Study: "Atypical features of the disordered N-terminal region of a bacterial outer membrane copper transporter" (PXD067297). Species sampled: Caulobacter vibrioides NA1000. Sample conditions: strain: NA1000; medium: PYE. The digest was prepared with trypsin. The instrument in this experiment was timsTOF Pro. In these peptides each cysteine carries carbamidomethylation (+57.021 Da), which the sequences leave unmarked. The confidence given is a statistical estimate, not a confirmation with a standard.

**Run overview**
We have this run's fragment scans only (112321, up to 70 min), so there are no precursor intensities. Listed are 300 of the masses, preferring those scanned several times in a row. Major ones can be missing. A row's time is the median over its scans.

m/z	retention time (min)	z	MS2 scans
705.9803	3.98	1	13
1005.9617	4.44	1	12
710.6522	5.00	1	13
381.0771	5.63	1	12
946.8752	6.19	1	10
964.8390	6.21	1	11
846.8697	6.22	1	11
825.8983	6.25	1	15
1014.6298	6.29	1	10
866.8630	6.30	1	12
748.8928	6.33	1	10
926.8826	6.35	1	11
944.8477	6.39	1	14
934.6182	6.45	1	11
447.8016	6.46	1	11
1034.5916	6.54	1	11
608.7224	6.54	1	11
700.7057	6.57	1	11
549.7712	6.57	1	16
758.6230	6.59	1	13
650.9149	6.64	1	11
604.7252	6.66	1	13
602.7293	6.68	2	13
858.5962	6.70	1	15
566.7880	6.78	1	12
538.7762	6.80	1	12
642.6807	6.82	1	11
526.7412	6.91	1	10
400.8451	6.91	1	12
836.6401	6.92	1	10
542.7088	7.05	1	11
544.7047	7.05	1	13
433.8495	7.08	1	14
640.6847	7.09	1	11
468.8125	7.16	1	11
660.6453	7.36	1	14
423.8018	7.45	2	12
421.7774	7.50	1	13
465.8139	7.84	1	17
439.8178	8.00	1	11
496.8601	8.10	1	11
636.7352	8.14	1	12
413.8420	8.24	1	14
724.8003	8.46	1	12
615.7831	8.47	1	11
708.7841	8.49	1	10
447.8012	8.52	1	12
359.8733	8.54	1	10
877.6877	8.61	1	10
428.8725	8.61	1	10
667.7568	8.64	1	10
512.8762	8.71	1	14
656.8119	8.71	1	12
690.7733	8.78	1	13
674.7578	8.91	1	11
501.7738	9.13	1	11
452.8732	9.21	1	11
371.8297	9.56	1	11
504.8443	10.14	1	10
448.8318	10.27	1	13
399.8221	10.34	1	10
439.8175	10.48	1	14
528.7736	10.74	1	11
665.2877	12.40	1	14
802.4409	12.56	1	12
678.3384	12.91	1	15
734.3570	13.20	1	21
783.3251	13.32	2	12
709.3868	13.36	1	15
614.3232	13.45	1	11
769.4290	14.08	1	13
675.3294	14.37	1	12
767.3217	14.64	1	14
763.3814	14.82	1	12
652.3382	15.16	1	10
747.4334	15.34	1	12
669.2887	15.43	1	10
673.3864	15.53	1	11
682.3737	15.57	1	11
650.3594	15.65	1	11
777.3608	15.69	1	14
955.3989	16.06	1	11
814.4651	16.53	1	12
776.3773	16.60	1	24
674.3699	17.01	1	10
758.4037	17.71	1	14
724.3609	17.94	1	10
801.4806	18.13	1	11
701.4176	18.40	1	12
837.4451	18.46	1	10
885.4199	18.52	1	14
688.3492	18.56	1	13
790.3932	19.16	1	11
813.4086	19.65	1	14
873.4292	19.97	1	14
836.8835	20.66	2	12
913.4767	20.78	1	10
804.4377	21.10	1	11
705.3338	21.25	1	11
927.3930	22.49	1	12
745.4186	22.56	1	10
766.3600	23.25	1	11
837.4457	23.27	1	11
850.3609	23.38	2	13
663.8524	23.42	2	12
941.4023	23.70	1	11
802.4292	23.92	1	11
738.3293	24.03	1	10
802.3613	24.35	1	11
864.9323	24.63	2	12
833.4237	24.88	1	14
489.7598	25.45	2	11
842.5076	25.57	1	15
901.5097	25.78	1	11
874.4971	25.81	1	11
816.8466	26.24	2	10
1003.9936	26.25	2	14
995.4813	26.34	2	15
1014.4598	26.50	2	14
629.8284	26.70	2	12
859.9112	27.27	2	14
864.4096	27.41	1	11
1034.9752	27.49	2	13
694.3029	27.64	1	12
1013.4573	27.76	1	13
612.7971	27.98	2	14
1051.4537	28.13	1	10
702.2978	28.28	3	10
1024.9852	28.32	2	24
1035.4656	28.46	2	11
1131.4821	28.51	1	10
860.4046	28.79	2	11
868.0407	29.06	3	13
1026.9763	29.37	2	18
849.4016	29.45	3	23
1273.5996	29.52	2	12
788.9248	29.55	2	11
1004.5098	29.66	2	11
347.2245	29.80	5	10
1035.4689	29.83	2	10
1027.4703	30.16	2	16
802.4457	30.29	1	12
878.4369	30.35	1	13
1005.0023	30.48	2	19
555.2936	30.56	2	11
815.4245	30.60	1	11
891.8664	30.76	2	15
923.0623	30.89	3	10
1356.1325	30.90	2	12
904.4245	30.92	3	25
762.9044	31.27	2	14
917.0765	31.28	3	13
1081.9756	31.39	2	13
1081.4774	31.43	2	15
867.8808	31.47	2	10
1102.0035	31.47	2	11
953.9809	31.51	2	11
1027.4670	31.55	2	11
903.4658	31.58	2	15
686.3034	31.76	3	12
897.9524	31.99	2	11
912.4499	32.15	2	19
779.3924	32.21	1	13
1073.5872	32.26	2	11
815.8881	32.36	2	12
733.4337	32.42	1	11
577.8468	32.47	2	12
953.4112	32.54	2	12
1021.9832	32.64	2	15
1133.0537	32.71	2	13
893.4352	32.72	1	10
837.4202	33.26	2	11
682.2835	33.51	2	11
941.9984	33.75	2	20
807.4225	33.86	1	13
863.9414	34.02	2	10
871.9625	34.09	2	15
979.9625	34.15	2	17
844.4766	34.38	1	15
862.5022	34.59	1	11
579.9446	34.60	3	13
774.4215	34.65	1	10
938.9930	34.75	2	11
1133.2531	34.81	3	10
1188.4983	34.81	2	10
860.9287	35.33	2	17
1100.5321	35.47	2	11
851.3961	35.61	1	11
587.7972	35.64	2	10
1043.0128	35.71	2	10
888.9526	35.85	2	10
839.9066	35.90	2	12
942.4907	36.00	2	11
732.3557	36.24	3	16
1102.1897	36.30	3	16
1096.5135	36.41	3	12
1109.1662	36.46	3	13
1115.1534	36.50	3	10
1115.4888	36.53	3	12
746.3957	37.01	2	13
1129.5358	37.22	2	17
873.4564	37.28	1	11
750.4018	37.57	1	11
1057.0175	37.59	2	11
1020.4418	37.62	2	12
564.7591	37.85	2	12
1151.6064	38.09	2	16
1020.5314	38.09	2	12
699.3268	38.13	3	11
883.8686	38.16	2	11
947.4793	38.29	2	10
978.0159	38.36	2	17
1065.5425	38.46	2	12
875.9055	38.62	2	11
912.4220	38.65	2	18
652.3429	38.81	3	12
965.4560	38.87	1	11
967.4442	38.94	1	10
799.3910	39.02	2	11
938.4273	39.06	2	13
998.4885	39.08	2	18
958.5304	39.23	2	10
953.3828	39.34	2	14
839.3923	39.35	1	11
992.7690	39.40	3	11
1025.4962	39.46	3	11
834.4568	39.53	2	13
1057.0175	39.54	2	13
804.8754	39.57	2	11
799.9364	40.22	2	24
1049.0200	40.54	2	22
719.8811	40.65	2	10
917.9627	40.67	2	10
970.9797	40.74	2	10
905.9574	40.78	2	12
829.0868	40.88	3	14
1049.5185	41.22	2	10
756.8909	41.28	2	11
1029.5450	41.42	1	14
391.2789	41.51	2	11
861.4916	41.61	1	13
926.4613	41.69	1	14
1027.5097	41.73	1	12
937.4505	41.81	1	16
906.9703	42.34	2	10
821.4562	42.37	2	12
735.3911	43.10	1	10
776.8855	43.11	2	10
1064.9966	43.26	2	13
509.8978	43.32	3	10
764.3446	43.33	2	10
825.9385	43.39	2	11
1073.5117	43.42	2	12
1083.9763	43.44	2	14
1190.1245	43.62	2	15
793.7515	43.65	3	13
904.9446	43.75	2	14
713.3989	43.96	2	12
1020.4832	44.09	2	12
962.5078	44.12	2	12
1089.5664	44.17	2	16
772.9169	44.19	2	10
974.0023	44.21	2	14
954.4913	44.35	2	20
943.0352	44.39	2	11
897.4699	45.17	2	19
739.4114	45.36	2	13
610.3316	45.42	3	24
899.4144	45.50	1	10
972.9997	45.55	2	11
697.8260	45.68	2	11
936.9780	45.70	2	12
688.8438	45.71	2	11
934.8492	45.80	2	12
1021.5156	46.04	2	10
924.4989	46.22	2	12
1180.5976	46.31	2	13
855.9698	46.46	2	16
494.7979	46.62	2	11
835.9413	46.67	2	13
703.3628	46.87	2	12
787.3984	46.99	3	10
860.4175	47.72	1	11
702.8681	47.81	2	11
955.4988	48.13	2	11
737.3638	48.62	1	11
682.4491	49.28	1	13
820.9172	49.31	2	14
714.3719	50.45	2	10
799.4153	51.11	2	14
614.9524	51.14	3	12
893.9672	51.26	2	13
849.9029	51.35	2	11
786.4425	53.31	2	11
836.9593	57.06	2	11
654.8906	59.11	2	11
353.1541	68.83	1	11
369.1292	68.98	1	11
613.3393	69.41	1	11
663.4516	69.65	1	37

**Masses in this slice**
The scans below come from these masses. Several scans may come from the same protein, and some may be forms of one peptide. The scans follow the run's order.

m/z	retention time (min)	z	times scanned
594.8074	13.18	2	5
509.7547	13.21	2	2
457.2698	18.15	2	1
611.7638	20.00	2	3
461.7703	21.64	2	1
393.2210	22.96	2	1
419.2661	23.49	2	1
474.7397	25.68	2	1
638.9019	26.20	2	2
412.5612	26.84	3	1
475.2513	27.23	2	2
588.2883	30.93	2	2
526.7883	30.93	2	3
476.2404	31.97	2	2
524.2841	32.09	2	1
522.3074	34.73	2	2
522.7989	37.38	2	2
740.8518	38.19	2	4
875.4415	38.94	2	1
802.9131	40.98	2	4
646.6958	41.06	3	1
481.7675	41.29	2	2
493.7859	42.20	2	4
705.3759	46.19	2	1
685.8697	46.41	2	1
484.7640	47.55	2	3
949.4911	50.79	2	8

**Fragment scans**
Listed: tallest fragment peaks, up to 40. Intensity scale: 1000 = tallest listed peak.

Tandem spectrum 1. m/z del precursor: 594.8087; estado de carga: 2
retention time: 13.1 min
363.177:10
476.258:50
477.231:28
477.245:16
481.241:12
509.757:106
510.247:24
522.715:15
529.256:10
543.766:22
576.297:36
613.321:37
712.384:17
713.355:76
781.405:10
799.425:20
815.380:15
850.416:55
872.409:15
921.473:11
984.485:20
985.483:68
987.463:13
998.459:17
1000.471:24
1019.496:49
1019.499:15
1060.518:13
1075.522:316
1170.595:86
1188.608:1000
Match: IGPAHHVSADGK
Posterior probability: 0.99
From: NADH-quinone oxidoreductase chain E (nuoE, A0A0H3C808)
Peaks accounted for: 477.23 [y5], 576.30 [y6], 713.36 [y7], 850.42 [y8], 509.76 [y10²⁺], 1075.52 [y11], 476.26 [b5], 613.32 [b6], 712.38 [b7], 799.43 [b8], 985.48 [b10], 529.26 [y11-H2O²⁺], 781.41 [b8-H2O], 1188.61 [prec], 363.18 [internal GPAH]

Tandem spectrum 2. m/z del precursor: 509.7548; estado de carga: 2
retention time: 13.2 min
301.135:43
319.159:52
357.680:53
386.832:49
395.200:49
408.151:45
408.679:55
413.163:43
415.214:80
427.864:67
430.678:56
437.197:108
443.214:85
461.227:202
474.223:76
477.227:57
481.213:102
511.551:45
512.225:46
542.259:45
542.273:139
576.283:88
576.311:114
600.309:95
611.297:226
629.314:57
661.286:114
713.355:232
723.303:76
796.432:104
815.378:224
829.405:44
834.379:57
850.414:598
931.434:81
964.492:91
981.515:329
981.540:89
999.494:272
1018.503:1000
Relative to scan 1, this peptide measures about 170.11 Da lighter. Shared peaks include scan 1's y5, y7 and y8. Moved by the same mass: scan 1's b6 to 443.21 (b4 here), b7 to 542.27 (b5 here), b8 to 629.31 (b6 here), b10 to 815.38 (b8 here).
Match: PAHHVSADGK
Posterior probability: 0.99
From: NADH-quinone oxidoreductase chain E (nuoE, A0A0H3C808)
Peaks accounted for: 319.16 [y3], 477.23 [y5], 713.36 [y7], 850.41 [y8], 461.23 [y9²⁺], 443.21 [b4], 542.27 [b5], 629.31 [b6], 815.38 [b8], 611.30 [b6-H2O], 1018.50 [prec], 395.20 [internal HVSA]

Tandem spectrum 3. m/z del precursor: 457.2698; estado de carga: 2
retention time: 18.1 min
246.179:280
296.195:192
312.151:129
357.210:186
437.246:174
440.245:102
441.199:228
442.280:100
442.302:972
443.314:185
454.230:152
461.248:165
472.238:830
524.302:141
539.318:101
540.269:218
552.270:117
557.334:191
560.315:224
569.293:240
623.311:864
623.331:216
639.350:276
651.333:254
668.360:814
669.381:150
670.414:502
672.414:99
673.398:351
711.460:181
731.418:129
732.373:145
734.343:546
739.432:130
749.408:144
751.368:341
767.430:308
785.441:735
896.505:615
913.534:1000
Match: KDIDPVVK
Posterior probability: 0.99
From: Phosphonates-binding protein (CCNA_00367, A0A0H3C4D8)
Peaks accounted for: 246.18 [y2], 442.30 [y4], 557.33 [y5], 670.41 [y6], 785.44 [y7], 357.21 [b3], 472.24 [b4], 569.29 [b5], 668.36 [b6], 767.43 [b7], 539.32 [y5-H2O], 454.23 [b4-H2O], 552.27 [b5-NH3], 651.33 [b6-NH3], 739.43 [a7], 913.53 [prec], 296.20 [internal PVV], 441.20 [internal DIDP]

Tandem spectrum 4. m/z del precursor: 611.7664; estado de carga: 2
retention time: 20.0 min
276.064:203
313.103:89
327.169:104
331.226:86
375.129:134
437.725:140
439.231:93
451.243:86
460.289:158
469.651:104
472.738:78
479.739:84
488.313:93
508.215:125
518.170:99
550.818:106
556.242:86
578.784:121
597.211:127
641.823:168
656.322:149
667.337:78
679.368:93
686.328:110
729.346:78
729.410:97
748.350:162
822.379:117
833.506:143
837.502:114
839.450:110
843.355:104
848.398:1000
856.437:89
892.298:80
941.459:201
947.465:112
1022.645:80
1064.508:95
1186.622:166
Match: CDVTADDDLAK
Posterior probability: 0.90
From: D-xylose 1-dehydrogenase (CCNA_00092, A0A0H3C5X9)
Peaks accounted for: 848.40 [y8], 947.47 [y9], 276.06 [b2], 375.13 [b3], 892.30 [b8], 729.35 [y7-H2O]

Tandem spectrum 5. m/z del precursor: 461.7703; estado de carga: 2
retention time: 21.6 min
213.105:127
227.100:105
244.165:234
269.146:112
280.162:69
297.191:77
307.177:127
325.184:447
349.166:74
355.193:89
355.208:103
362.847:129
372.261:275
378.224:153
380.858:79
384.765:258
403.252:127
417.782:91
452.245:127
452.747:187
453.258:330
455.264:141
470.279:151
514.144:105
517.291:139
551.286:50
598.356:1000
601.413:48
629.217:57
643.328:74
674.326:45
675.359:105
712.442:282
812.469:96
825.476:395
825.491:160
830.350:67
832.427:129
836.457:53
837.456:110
Match: PNLPEKPK
Posterior probability: 0.85
Alternative assignments: something unlisted [0.15]
From: NADH-quinone oxidoreductase chain E (nuoE, A0A0H3C808)
Peaks accounted for: 244.17 [y2], 372.26 [y3], 598.36 [y5], 825.48 [y7], 325.18 [b3], 551.29 [b5], 307.18 [b3-H2O], 297.19 [a3], 453.26 [prec-NH3²⁺], 227.10 [internal PE]

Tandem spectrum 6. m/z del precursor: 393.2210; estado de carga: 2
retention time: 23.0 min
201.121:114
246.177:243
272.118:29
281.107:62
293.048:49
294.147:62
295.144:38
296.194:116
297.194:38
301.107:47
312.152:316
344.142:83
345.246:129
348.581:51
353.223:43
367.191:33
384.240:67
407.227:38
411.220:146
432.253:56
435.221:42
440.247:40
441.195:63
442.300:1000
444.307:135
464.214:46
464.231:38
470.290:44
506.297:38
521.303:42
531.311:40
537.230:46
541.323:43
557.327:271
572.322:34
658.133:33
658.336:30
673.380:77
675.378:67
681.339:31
Relative to scan 3, the neutral mass is about 128.10 Da lighter. Recurring here: that scan's y2, y4 and y5. Shifted by that mass: that scan's b4 to 344.14 (b3 here), b5 to 441.20 (b4 here).
Match: DIDPVVK
Posterior probability: 0.85
Alternative assignments: something unlisted [0.15]
From: Phosphonates-binding protein (CCNA_00367, A0A0H3C4D8)
Peaks accounted for: 246.18 [y2], 345.25 [y3], 442.30 [y4], 557.33 [y5], 344.14 [b3], 441.20 [b4], 201.12 [a2], 296.19 [internal PVV], 312.15 [internal DPV], 411.22 [internal DPVV]

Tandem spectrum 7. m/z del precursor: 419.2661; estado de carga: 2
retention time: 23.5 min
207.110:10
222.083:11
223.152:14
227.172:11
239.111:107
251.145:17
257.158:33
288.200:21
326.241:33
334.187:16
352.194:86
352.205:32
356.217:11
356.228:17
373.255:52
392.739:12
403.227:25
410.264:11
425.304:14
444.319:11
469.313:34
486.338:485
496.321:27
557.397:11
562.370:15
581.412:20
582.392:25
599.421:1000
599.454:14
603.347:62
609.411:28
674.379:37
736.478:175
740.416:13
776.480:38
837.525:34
Match: THLLVVR
Posterior probability: 0.98
From: Phosphonates-binding protein (CCNA_00367, A0A0H3C4D8)
Peaks accounted for: 373.26 [y3], 486.34 [y4], 599.42 [y5], 736.48 [y6], 239.11 [b2], 352.19 [b3], 257.16 [y2-NH3], 356.23 [y3-NH3], 469.31 [y4-NH3], 582.39 [y5-NH3], 334.19 [b3-H2O], 410.26 [prec-H2O²⁺], 837.53 [prec], 227.17 [internal LL], 326.24 [internal LLV]

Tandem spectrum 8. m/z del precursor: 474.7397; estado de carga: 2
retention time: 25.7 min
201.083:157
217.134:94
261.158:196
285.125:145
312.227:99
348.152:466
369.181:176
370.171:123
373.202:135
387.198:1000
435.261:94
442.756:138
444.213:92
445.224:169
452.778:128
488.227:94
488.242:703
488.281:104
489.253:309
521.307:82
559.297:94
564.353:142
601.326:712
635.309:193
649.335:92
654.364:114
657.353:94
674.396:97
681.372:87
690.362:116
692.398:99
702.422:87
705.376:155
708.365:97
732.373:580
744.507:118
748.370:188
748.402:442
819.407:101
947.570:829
Match: AEFLTPDR
Posterior probability: 0.70
Alternative assignments: EAFLTPDR [0.05]; something unlisted [0.25]
Peaks accounted for, assuming the first: 387.20 [y3], 488.24 [y4], 601.33 [y5], 748.40 [y6], 201.08 [b2], 348.15 [b3], 369.18 [y3-H2O], 370.17 [y3-NH3], 261.16 [internal FL]

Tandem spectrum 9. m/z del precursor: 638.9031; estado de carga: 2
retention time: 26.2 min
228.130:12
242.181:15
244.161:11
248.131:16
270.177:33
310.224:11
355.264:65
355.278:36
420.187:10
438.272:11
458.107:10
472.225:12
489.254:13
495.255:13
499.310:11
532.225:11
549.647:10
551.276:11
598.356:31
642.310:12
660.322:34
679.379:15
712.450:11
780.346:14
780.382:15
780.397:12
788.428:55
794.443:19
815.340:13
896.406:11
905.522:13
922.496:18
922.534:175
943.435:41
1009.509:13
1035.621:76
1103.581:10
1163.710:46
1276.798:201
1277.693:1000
Match: IKIPNLPEKPK
Posterior probability: 0.90
From: NADH-quinone oxidoreductase chain E (nuoE, A0A0H3C808)
Peaks accounted for: 598.36 [y5], 922.53 [y8], 1035.62 [y9], 1163.71 [y10], 355.26 [b3], 905.52 [y8-NH3], 1276.80 [prec]

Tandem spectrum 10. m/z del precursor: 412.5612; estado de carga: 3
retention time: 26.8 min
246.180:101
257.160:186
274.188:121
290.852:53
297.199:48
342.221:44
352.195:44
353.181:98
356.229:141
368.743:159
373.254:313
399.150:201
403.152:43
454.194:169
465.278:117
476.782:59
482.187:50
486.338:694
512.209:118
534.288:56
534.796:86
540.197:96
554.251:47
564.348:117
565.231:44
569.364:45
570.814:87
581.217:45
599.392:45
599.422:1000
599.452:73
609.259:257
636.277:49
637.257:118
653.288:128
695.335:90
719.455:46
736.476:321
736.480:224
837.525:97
Compared with scan 7, this peptide measures about 398.14 Da heavier. The peaks in common include that scan's y3, y4, y5 and y6. Moved by the same mass: scan 7's b2 to 637.26 (b6 here).
Match: PADDTHLLVVR
Posterior probability: 0.99
From: Phosphonates-binding protein (CCNA_00367, A0A0H3C4D8)
Peaks accounted for: 274.19 [y2], 373.25 [y3], 486.34 [y4], 599.42 [y5], 736.48 [y6], 368.74 [y6²⁺], 837.53 [y7], 476.78 [y8²⁺], 534.29 [y9²⁺], 399.15 [b4], 637.26 [b6], 257.16 [y2-NH3], 356.23 [y3-NH3], 719.46 [y6-NH3], 482.19 [b5-H2O], 609.26 [a6], 352.20 [internal THL], 465.28 [internal THLL]

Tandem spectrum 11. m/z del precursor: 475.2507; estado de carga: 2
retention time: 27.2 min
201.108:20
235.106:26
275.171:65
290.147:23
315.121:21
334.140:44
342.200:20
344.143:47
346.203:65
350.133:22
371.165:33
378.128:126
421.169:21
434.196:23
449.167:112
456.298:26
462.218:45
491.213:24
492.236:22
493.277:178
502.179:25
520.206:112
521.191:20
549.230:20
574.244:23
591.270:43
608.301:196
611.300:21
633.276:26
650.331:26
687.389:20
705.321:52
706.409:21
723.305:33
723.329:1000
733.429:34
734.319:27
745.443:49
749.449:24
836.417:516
Match: ILDDFAAGK
Posterior probability: 0.99
From: NADH-quinone oxidoreductase chain E (nuoE, A0A0H3C808)
Peaks accounted for: 275.17 [y3], 346.20 [y4], 493.28 [y5], 608.30 [y6], 723.33 [y7], 836.42 [y8], 342.20 [b3], 591.27 [y6-NH3], 705.32 [y7-H2O], 290.15 [internal FAA], 334.14 [internal DFA], 344.14 [internal LDD], 378.13 [internal DDF], 449.17 [internal DDFA], 491.21 [internal LDDF]

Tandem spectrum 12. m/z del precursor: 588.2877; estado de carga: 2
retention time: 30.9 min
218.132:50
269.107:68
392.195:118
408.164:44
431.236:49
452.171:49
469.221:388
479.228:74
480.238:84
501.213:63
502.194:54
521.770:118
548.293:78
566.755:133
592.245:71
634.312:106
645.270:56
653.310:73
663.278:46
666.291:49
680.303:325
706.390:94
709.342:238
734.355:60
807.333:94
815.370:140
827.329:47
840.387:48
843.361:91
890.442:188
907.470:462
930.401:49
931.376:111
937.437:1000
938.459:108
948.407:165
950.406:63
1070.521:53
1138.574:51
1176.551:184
Match: VKPFFSSNYS
Posterior probability: 0.90
From: Phosphonates-binding protein (CCNA_00367, A0A0H3C4D8)
Peaks accounted for: 948.41 [y8], 706.39 [b6], 907.47 [b8], 1070.52 [b9], 452.17 [y4-H2O], 930.40 [y8-H2O], 931.38 [y8-NH3], 890.44 [b8-NH3], 392.20 [internal PFF], 479.23 [internal PFFS], 680.30 [internal PFFSSN]

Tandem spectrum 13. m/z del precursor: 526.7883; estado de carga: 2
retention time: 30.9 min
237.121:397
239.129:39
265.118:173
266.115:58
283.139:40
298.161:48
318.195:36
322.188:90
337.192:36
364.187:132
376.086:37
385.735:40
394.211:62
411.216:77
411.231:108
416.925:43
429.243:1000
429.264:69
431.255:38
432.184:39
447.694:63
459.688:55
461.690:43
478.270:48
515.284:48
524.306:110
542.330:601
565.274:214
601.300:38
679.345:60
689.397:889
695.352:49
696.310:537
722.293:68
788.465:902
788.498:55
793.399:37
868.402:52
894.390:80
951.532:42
Match: TYVFIPANK
Posterior probability: 0.99
From: Phosphonates-binding protein (CCNA_00367, A0A0H3C4D8)
Peaks accounted for: 429.24 [y4], 542.33 [y5], 689.40 [y6], 788.47 [y7], 951.53 [y8], 265.12 [b2], 364.19 [b3], 237.12 [a2], 283.14 [internal PAN]

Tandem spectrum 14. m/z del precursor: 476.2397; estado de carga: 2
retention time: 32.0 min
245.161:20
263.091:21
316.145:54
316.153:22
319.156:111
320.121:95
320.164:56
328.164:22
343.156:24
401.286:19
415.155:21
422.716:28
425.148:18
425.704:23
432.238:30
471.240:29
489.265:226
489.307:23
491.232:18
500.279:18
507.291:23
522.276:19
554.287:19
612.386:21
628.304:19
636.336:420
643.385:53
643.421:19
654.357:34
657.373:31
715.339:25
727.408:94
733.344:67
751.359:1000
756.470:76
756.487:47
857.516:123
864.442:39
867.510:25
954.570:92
Match: SLDFGIGDK
Posterior probability: 0.99
From: Phosphonates-binding protein (CCNA_00367, A0A0H3C4D8)
Peaks accounted for: 319.16 [y3], 432.24 [y4], 489.27 [y5], 636.34 [y6], 751.36 [y7], 864.44 [y8], 316.15 [b3], 733.34 [y7-H2O], 320.12 [internal DFG]

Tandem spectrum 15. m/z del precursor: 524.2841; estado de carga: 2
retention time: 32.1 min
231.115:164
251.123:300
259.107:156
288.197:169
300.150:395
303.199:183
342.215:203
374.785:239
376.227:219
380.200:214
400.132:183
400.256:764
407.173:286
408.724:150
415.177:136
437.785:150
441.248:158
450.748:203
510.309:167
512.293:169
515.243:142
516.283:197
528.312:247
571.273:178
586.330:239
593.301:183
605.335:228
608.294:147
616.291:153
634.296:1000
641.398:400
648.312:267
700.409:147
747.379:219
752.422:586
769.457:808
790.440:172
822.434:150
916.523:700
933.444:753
Match: MFQLQPVGK
Posterior probability: 0.99
From: NADH-quinone oxidoreductase chain E (nuoE, A0A0H3C808)
Peaks accounted for: 303.20 [y3], 400.26 [y4], 528.31 [y5], 641.40 [y6], 769.46 [y7], 916.52 [y8], 407.17 [b3], 648.31 [b5], 752.42 [y7-NH3], 251.12 [a2]

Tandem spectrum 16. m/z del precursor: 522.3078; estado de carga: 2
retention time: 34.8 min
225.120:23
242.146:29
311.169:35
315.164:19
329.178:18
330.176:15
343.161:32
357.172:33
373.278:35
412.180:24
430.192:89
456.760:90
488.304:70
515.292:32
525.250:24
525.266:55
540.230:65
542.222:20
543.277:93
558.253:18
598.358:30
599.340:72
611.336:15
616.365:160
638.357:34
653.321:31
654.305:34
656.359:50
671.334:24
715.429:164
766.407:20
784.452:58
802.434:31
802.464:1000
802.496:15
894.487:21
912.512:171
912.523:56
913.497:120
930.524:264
Match: IQSVQDLLK
Posterior probability: 0.99
From: Phosphonates-binding protein (CCNA_00367, A0A0H3C4D8)
Peaks accounted for: 373.28 [y3], 488.30 [y4], 616.37 [y5], 715.43 [y6], 802.46 [y7], 930.52 [y8], 242.15 [b2], 329.18 [b3], 671.33 [b6], 598.36 [y5-H2O], 599.34 [y5-NH3], 784.45 [y7-H2O], 912.51 [y8-H2O], 913.50 [y8-NH3], 456.76 [y8-H2O²⁺], 225.12 [b2-NH3], 311.17 [b3-H2O], 653.32 [b6-H2O], 654.31 [b6-NH3], 766.41 [b7-H2O], 315.16 [internal QSV], 343.16 [internal VQD], 357.17 [internal QDL], 430.19 [internal SVQD]

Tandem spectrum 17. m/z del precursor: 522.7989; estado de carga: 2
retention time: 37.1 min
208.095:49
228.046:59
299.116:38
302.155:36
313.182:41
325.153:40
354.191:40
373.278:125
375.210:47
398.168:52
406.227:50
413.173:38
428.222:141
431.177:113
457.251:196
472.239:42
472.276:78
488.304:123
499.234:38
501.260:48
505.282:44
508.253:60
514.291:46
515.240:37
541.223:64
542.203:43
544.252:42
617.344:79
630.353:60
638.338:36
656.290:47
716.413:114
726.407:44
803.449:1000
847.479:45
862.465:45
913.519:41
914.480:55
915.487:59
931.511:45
Relative to scan 16, the neutral mass is about 0.98 Da heavier. The peaks in common include that scan's y3 and y4. Moved by the same mass: scan 16's y5 to 617.34, y6 to 716.41, y7 to 803.45, y8 to 931.51.
Match: IQSVQ[Deamidated]DLLK
Posterior probability: 0.99
From: Phosphonates-binding protein (CCNA_00367, A0A0H3C4D8)
Peaks accounted for: 373.28 [y3], 488.30 [y4], 617.34 [y5], 716.41 [y6], 803.45 [y7], 931.51 [y8], 914.48 [y8-NH3], 457.25 [y8-H2O²⁺], 431.18 [internal SVQ[Deamidated]D], 915.49 [y8-NH3 13C]

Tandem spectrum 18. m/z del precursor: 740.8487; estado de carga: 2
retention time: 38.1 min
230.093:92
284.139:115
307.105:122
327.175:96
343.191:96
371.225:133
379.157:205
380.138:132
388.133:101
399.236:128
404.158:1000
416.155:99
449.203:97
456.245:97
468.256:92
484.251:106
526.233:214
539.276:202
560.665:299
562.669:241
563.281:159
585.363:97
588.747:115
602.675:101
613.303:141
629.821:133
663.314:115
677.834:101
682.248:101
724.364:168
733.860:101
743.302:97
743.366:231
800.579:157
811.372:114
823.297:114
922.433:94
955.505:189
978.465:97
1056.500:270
Match: VAFVQLCGTTPCQ
Posterior probability: 0.55
Alternative assignments: something unlisted [0.45]
From: NADH-quinone oxidoreductase chain E (nuoE, A0A0H3C808), if the peptide is right
Peaks accounted for: 307.11 [y2], 404.16 [y3], 823.30 [y7], 399.24 [b4-H2O]

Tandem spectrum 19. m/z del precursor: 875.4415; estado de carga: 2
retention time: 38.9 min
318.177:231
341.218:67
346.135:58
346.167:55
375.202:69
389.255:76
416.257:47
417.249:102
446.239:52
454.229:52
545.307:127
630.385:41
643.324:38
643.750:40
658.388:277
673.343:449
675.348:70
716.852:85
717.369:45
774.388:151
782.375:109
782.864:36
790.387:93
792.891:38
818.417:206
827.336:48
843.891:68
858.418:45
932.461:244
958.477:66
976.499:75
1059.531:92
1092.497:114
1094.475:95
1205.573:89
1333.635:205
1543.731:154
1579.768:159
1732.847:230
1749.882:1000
Match: VAFVQLCGTTPCQLR
Posterior probability: 0.99
From: NADH-quinone oxidoreductase chain E (nuoE, A0A0H3C808)
Peaks accounted for: 416.26 [y3], 673.34 [y5], 774.39 [y6], 932.46 [y8], 1092.50 [y9], 1205.57 [y10], 1333.64 [y11], 716.85 [y12²⁺], 1579.77 [y13], 790.39 [y13²⁺], 318.18 [b3], 417.25 [b4], 545.31 [b5], 658.39 [b6], 818.42 [b7], 976.50 [b9], 858.42 [b8-NH3], 958.48 [b9-H2O], 1059.53 [b10-H2O], 389.26 [a4], 1749.88 [prec], 341.22 [internal VQL], 375.20 [internal FVQ], 446.24 [internal AFVQ]

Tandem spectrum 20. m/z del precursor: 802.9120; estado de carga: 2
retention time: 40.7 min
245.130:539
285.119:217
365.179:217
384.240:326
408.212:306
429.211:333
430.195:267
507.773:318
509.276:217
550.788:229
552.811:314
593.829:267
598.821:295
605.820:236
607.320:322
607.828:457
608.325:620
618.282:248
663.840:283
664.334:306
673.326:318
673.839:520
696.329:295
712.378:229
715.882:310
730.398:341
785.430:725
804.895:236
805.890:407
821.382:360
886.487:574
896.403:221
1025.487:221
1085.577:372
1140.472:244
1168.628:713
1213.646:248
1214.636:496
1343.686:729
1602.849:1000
Match: KLDDLSITQAQMLE
Posterior probability: 0.70
Alternative assignments: something unlisted [0.30]
From: Malate synthase (CCNA_01843, A0A0H3C7J5), if the peptide is right
Peaks accounted for: 785.43 [b7], 886.49 [b8], 507.77 [b9²⁺], 1085.58 [b10], 1213.65 [b11], 607.32 [b11²⁺], 663.84 [b12-H2O²⁺], 664.33 [b12-NH3²⁺]

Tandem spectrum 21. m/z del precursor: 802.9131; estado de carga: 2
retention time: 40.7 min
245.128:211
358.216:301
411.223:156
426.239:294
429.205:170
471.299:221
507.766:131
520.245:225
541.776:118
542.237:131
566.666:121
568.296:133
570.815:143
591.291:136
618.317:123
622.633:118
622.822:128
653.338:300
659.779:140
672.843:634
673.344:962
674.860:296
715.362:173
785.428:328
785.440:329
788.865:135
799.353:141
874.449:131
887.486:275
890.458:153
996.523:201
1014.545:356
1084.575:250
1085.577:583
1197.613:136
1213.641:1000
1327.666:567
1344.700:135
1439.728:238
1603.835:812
Match: KLDDLSITQAQMLE
Posterior probability: 0.85
Alternative assignments: something unlisted [0.15]
From: Malate synthase (CCNA_01843, A0A0H3C7J5)
Peaks accounted for: 520.25 [y4], 591.29 [y5], 785.44 [b7], 1014.55 [b9], 1085.58 [b10], 1213.64 [b11], 1344.70 [b12], 672.84 [b12²⁺], 568.30 [b5-NH3], 996.52 [b9-H2O], 1327.67 [b12-NH3], 1439.73 [b13-H2O], 673.34 [b12²⁺ 13C]

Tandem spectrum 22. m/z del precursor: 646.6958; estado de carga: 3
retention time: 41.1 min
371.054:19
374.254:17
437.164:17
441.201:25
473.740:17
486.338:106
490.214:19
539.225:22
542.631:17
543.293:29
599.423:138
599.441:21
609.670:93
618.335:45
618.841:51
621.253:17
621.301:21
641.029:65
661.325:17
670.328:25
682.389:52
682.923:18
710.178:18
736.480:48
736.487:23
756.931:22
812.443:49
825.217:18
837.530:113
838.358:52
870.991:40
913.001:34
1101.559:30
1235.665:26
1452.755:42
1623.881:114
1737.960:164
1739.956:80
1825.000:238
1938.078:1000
Relative to scan 10, this peptide measures about 702.40 Da heavier. Recurring here: scan 10's y4, y5, y6 and y7. Shifted by that mass: scan 10's b4 to 1101.56 (b11 here).
Match: LSIGGFKPADDTHLLVVR
Posterior probability: 0.90
From: Phosphonates-binding protein (CCNA_00367, A0A0H3C4D8)
Peaks accounted for: 486.34 [y4], 599.42 [y5], 736.48 [y6], 837.53 [y7], 1235.67 [y11], 618.34 [y11²⁺], 682.39 [y12²⁺], 1737.96 [y16], 1825.00 [y17], 913.00 [y17²⁺], 1101.56 [b11], 670.33 [b13²⁺], 1452.76 [b14], 661.33 [b13-H2O²⁺], 641.03 [prec-NH3³⁺], 1938.08 [prec], 618.84 [y11²⁺ 13C]

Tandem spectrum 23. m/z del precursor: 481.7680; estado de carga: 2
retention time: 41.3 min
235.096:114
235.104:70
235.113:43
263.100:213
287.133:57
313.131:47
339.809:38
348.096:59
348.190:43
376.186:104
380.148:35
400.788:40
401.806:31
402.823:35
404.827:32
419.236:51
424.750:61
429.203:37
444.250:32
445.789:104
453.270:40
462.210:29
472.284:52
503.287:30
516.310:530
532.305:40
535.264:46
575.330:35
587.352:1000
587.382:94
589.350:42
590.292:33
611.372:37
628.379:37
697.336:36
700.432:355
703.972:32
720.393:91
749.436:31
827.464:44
Match: DFIALVER
Posterior probability: 0.90
From: NAD(FAD)-utilizing dehydrogenase (CCNA_01545, A0A0H3C7P9)
Peaks accounted for: 516.31 [y4], 587.35 [y5], 700.43 [y6], 263.10 [b2], 376.19 [b3], 287.13 [y2-NH3], 235.10 [a2], 348.19 [a3]

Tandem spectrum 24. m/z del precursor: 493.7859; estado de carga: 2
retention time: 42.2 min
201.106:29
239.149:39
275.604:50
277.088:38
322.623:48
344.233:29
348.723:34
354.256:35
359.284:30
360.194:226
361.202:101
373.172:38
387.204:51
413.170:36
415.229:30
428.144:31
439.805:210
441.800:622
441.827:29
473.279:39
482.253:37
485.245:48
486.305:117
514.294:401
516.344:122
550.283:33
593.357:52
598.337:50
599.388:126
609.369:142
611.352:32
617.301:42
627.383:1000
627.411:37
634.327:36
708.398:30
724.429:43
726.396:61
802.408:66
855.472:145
Match: KQSAVIPML
Posterior probability: 0.99
From: NADH-quinone oxidoreductase chain E (nuoE, A0A0H3C808)
Peaks accounted for: 360.19 [y3], 473.28 [y4], 415.23 [b4], 514.29 [b5], 627.38 [b6], 724.43 [b7], 855.47 [b8], 239.15 [b2-H2O], 609.37 [b6-H2O], 486.31 [a5], 599.39 [a6]

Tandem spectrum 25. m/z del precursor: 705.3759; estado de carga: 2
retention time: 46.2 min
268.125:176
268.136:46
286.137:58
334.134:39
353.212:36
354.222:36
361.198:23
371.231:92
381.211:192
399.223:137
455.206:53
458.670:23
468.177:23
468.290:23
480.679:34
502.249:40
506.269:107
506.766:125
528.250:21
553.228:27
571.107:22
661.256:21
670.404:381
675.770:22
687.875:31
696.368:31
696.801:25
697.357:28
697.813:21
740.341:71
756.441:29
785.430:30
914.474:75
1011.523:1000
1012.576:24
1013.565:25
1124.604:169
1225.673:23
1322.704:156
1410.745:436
Match: SPTLPEDPLVWR
Posterior probability: 0.50
Alternative assignments: SPTLPEDPIVWR [0.50]
From: Phosphonates-binding protein (CCNA_00367, A0A0H3C4D8)
Peaks accounted for, assuming the first: 361.20 [y2], 670.40 [y5], 785.43 [y6], 914.47 [y7], 1011.52 [y8], 506.27 [y8²⁺], 1124.60 [y9], 1225.67 [y10], 1322.70 [y11], 286.14 [b3], 399.22 [b4], 740.34 [b7], 268.13 [b3-H2O], 381.21 [b4-H2O], 371.23 [a4], 696.37 [prec-H2O²⁺], 506.77 [y8²⁺ 13C]

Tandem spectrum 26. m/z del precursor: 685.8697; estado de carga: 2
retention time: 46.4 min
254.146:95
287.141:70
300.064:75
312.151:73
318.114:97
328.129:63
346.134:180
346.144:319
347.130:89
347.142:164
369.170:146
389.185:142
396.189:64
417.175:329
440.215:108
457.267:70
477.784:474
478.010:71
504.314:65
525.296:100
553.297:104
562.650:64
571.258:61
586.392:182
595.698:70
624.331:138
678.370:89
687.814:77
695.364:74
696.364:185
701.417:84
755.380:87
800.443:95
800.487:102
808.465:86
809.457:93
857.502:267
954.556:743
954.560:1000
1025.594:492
Match: VDMAPGVDALAALK
Posterior probability: 0.90
From: NAD(FAD)-utilizing dehydrogenase (CCNA_01545, A0A0H3C7P9)
Peaks accounted for: 586.39 [y6], 701.42 [y7], 800.49 [y8], 857.50 [y9], 954.56 [y10], 477.78 [y10²⁺], 1025.59 [y11], 346.14 [b3], 417.18 [b4], 571.26 [b6], 328.13 [b3-H2O], 389.19 [a4], 318.11 [internal DMA], 440.22 [internal PGVDA], 553.30 [internal PGVDAL]

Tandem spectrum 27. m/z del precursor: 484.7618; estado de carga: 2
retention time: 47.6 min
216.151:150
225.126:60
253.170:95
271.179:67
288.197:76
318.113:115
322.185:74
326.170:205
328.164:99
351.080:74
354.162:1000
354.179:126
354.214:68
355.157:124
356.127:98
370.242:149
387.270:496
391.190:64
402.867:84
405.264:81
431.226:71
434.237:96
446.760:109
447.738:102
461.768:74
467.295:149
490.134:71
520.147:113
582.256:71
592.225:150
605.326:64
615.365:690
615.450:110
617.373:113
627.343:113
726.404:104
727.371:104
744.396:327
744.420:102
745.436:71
Match: [Gln->pyro-Glu]-QLEMPVIR
Posterior probability: 0.80
Alternative assignments: something unlisted [0.20]
From: NADH-quinone oxidoreductase chain E (nuoE, A0A0H3C808), if the peptide is right
Peaks accounted for: 387.27 [y3], 615.37 [y5], 744.40 [y6], 225.13 [b2], 354.16 [b3], 582.26 [b5], 271.18 [y2-NH3], 370.24 [y3-NH3], 467.30 [y4-NH3], 726.40 [y6-H2O], 727.37 [y6-NH3], 326.17 [a3]

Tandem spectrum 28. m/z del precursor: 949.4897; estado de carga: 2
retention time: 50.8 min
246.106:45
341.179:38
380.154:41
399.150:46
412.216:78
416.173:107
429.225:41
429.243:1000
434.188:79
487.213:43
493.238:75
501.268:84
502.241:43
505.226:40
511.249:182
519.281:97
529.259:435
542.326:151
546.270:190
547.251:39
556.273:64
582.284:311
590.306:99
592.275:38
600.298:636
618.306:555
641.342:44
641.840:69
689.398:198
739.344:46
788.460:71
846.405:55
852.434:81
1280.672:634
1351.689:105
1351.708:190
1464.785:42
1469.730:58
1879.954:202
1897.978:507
Compared with scan 13, the neutral mass is about 845.40 Da heavier. The peaks in common include that scan's y4, y5, y6 and y7.
Match: STSGTLAPMTYVFIPANK
Posterior probability: 0.90
From: Phosphonates-binding protein (CCNA_00367, A0A0H3C4D8)
Peaks accounted for: 429.24 [y4], 542.33 [y5], 689.40 [y6], 788.46 [y7], 1280.67 [y11], 1351.71 [y12], 1464.79 [y13], 434.19 [b5], 618.31 [b7], 846.41 [b9], 1469.73 [b14], 412.22 [y4-NH3], 416.17 [b5-H2O], 529.26 [b6-H2O], 600.30 [b7-H2O], 1897.98 [prec], 246.11 [internal TSG], 592.28 [internal PMTYV], 739.34 [internal PMTYVF]

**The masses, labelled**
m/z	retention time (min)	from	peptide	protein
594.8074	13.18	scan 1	IGPAHHVSADGK	nuoE
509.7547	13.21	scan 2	PAHHVSADGK	nuoE
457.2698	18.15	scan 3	KDIDPVVK	Phosphonates-binding protein (A0A0H3C4D8)
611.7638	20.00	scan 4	CDVTADDDLAK	D-xylose 1-dehydrogenase (A0A0H3C5X9)
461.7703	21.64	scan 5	PNLPEKPK	nuoE
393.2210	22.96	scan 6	DIDPVVK	Phosphonates-binding protein (A0A0H3C4D8)
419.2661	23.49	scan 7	THLLVVR	Phosphonates-binding protein (A0A0H3C4D8)
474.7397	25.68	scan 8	AEFLTPDR (uncertain)	-
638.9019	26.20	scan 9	IKIPNLPEKPK	nuoE
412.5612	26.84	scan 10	PADDTHLLVVR	Phosphonates-binding protein (A0A0H3C4D8)
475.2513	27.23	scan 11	ILDDFAAGK	nuoE
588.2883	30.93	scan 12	VKPFFSSNYS	Phosphonates-binding protein (A0A0H3C4D8)
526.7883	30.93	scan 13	TYVFIPANK	Phosphonates-binding protein (A0A0H3C4D8)
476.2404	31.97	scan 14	SLDFGIGDK	Phosphonates-binding protein (A0A0H3C4D8)
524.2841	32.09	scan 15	MFQLQPVGK	nuoE
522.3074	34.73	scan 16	IQSVQDLLK	Phosphonates-binding protein (A0A0H3C4D8)
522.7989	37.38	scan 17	IQSVQ[Deamidated]DLLK	Phosphonates-binding protein (A0A0H3C4D8)
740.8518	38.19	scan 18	VAFVQLCGTTPCQ (uncertain)	nuoE, if the peptide is right
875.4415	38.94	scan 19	VAFVQLCGTTPCQLR	nuoE
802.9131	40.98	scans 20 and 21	KLDDLSITQAQMLE	Malate synthase (A0A0H3C7J5)
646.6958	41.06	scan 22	LSIGGFKPADDTHLLVVR	Phosphonates-binding protein (A0A0H3C4D8)
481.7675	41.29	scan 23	DFIALVER	NAD(FAD)-utilizing dehydrogenase (A0A0H3C7P9)
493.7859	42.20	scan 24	KQSAVIPML	nuoE
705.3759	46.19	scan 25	SPTLPEDPLVWR (I or L uncertain)	Phosphonates-binding protein (A0A0H3C4D8)
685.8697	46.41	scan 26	VDMAPGVDALAALK	NAD(FAD)-utilizing dehydrogenase (A0A0H3C7P9)
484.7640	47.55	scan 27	[Gln->pyro-Glu]-QLEMPVIR (uncertain)	nuoE, if the peptide is right
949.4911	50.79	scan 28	STSGTLAPMTYVFIPANK	Phosphonates-binding protein (A0A0H3C4D8)

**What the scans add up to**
- Scans 1, 2, 5, 9, 11, 15, 19 and 24: 8 peptides of NADH-quinone oxidoreductase chain E (nuoE, A0A0H3C808). These scans cover residues 36-44, 82-105, 118-129, 165-173 and 209-219 of its 228 residues. Scans 18 and 27 may belong here too.
- Scans 3, 6, 7, 10, 12, 13, 14, 16, 17, 22, 25 and 28: 11 peptides of Phosphonates-binding protein (CCNA_00367, A0A0H3C4D8). These scans cover residues 67-76, 133-141, 145-153, 155-172, 228-247 and 275-292 of its 341 residues.
- Scans 23 and 26: 2 peptides of NAD(FAD)-utilizing dehydrogenase (CCNA_01545, A0A0H3C7P9). These scans cover residues 81-88 and 254-267 of its 393 residues.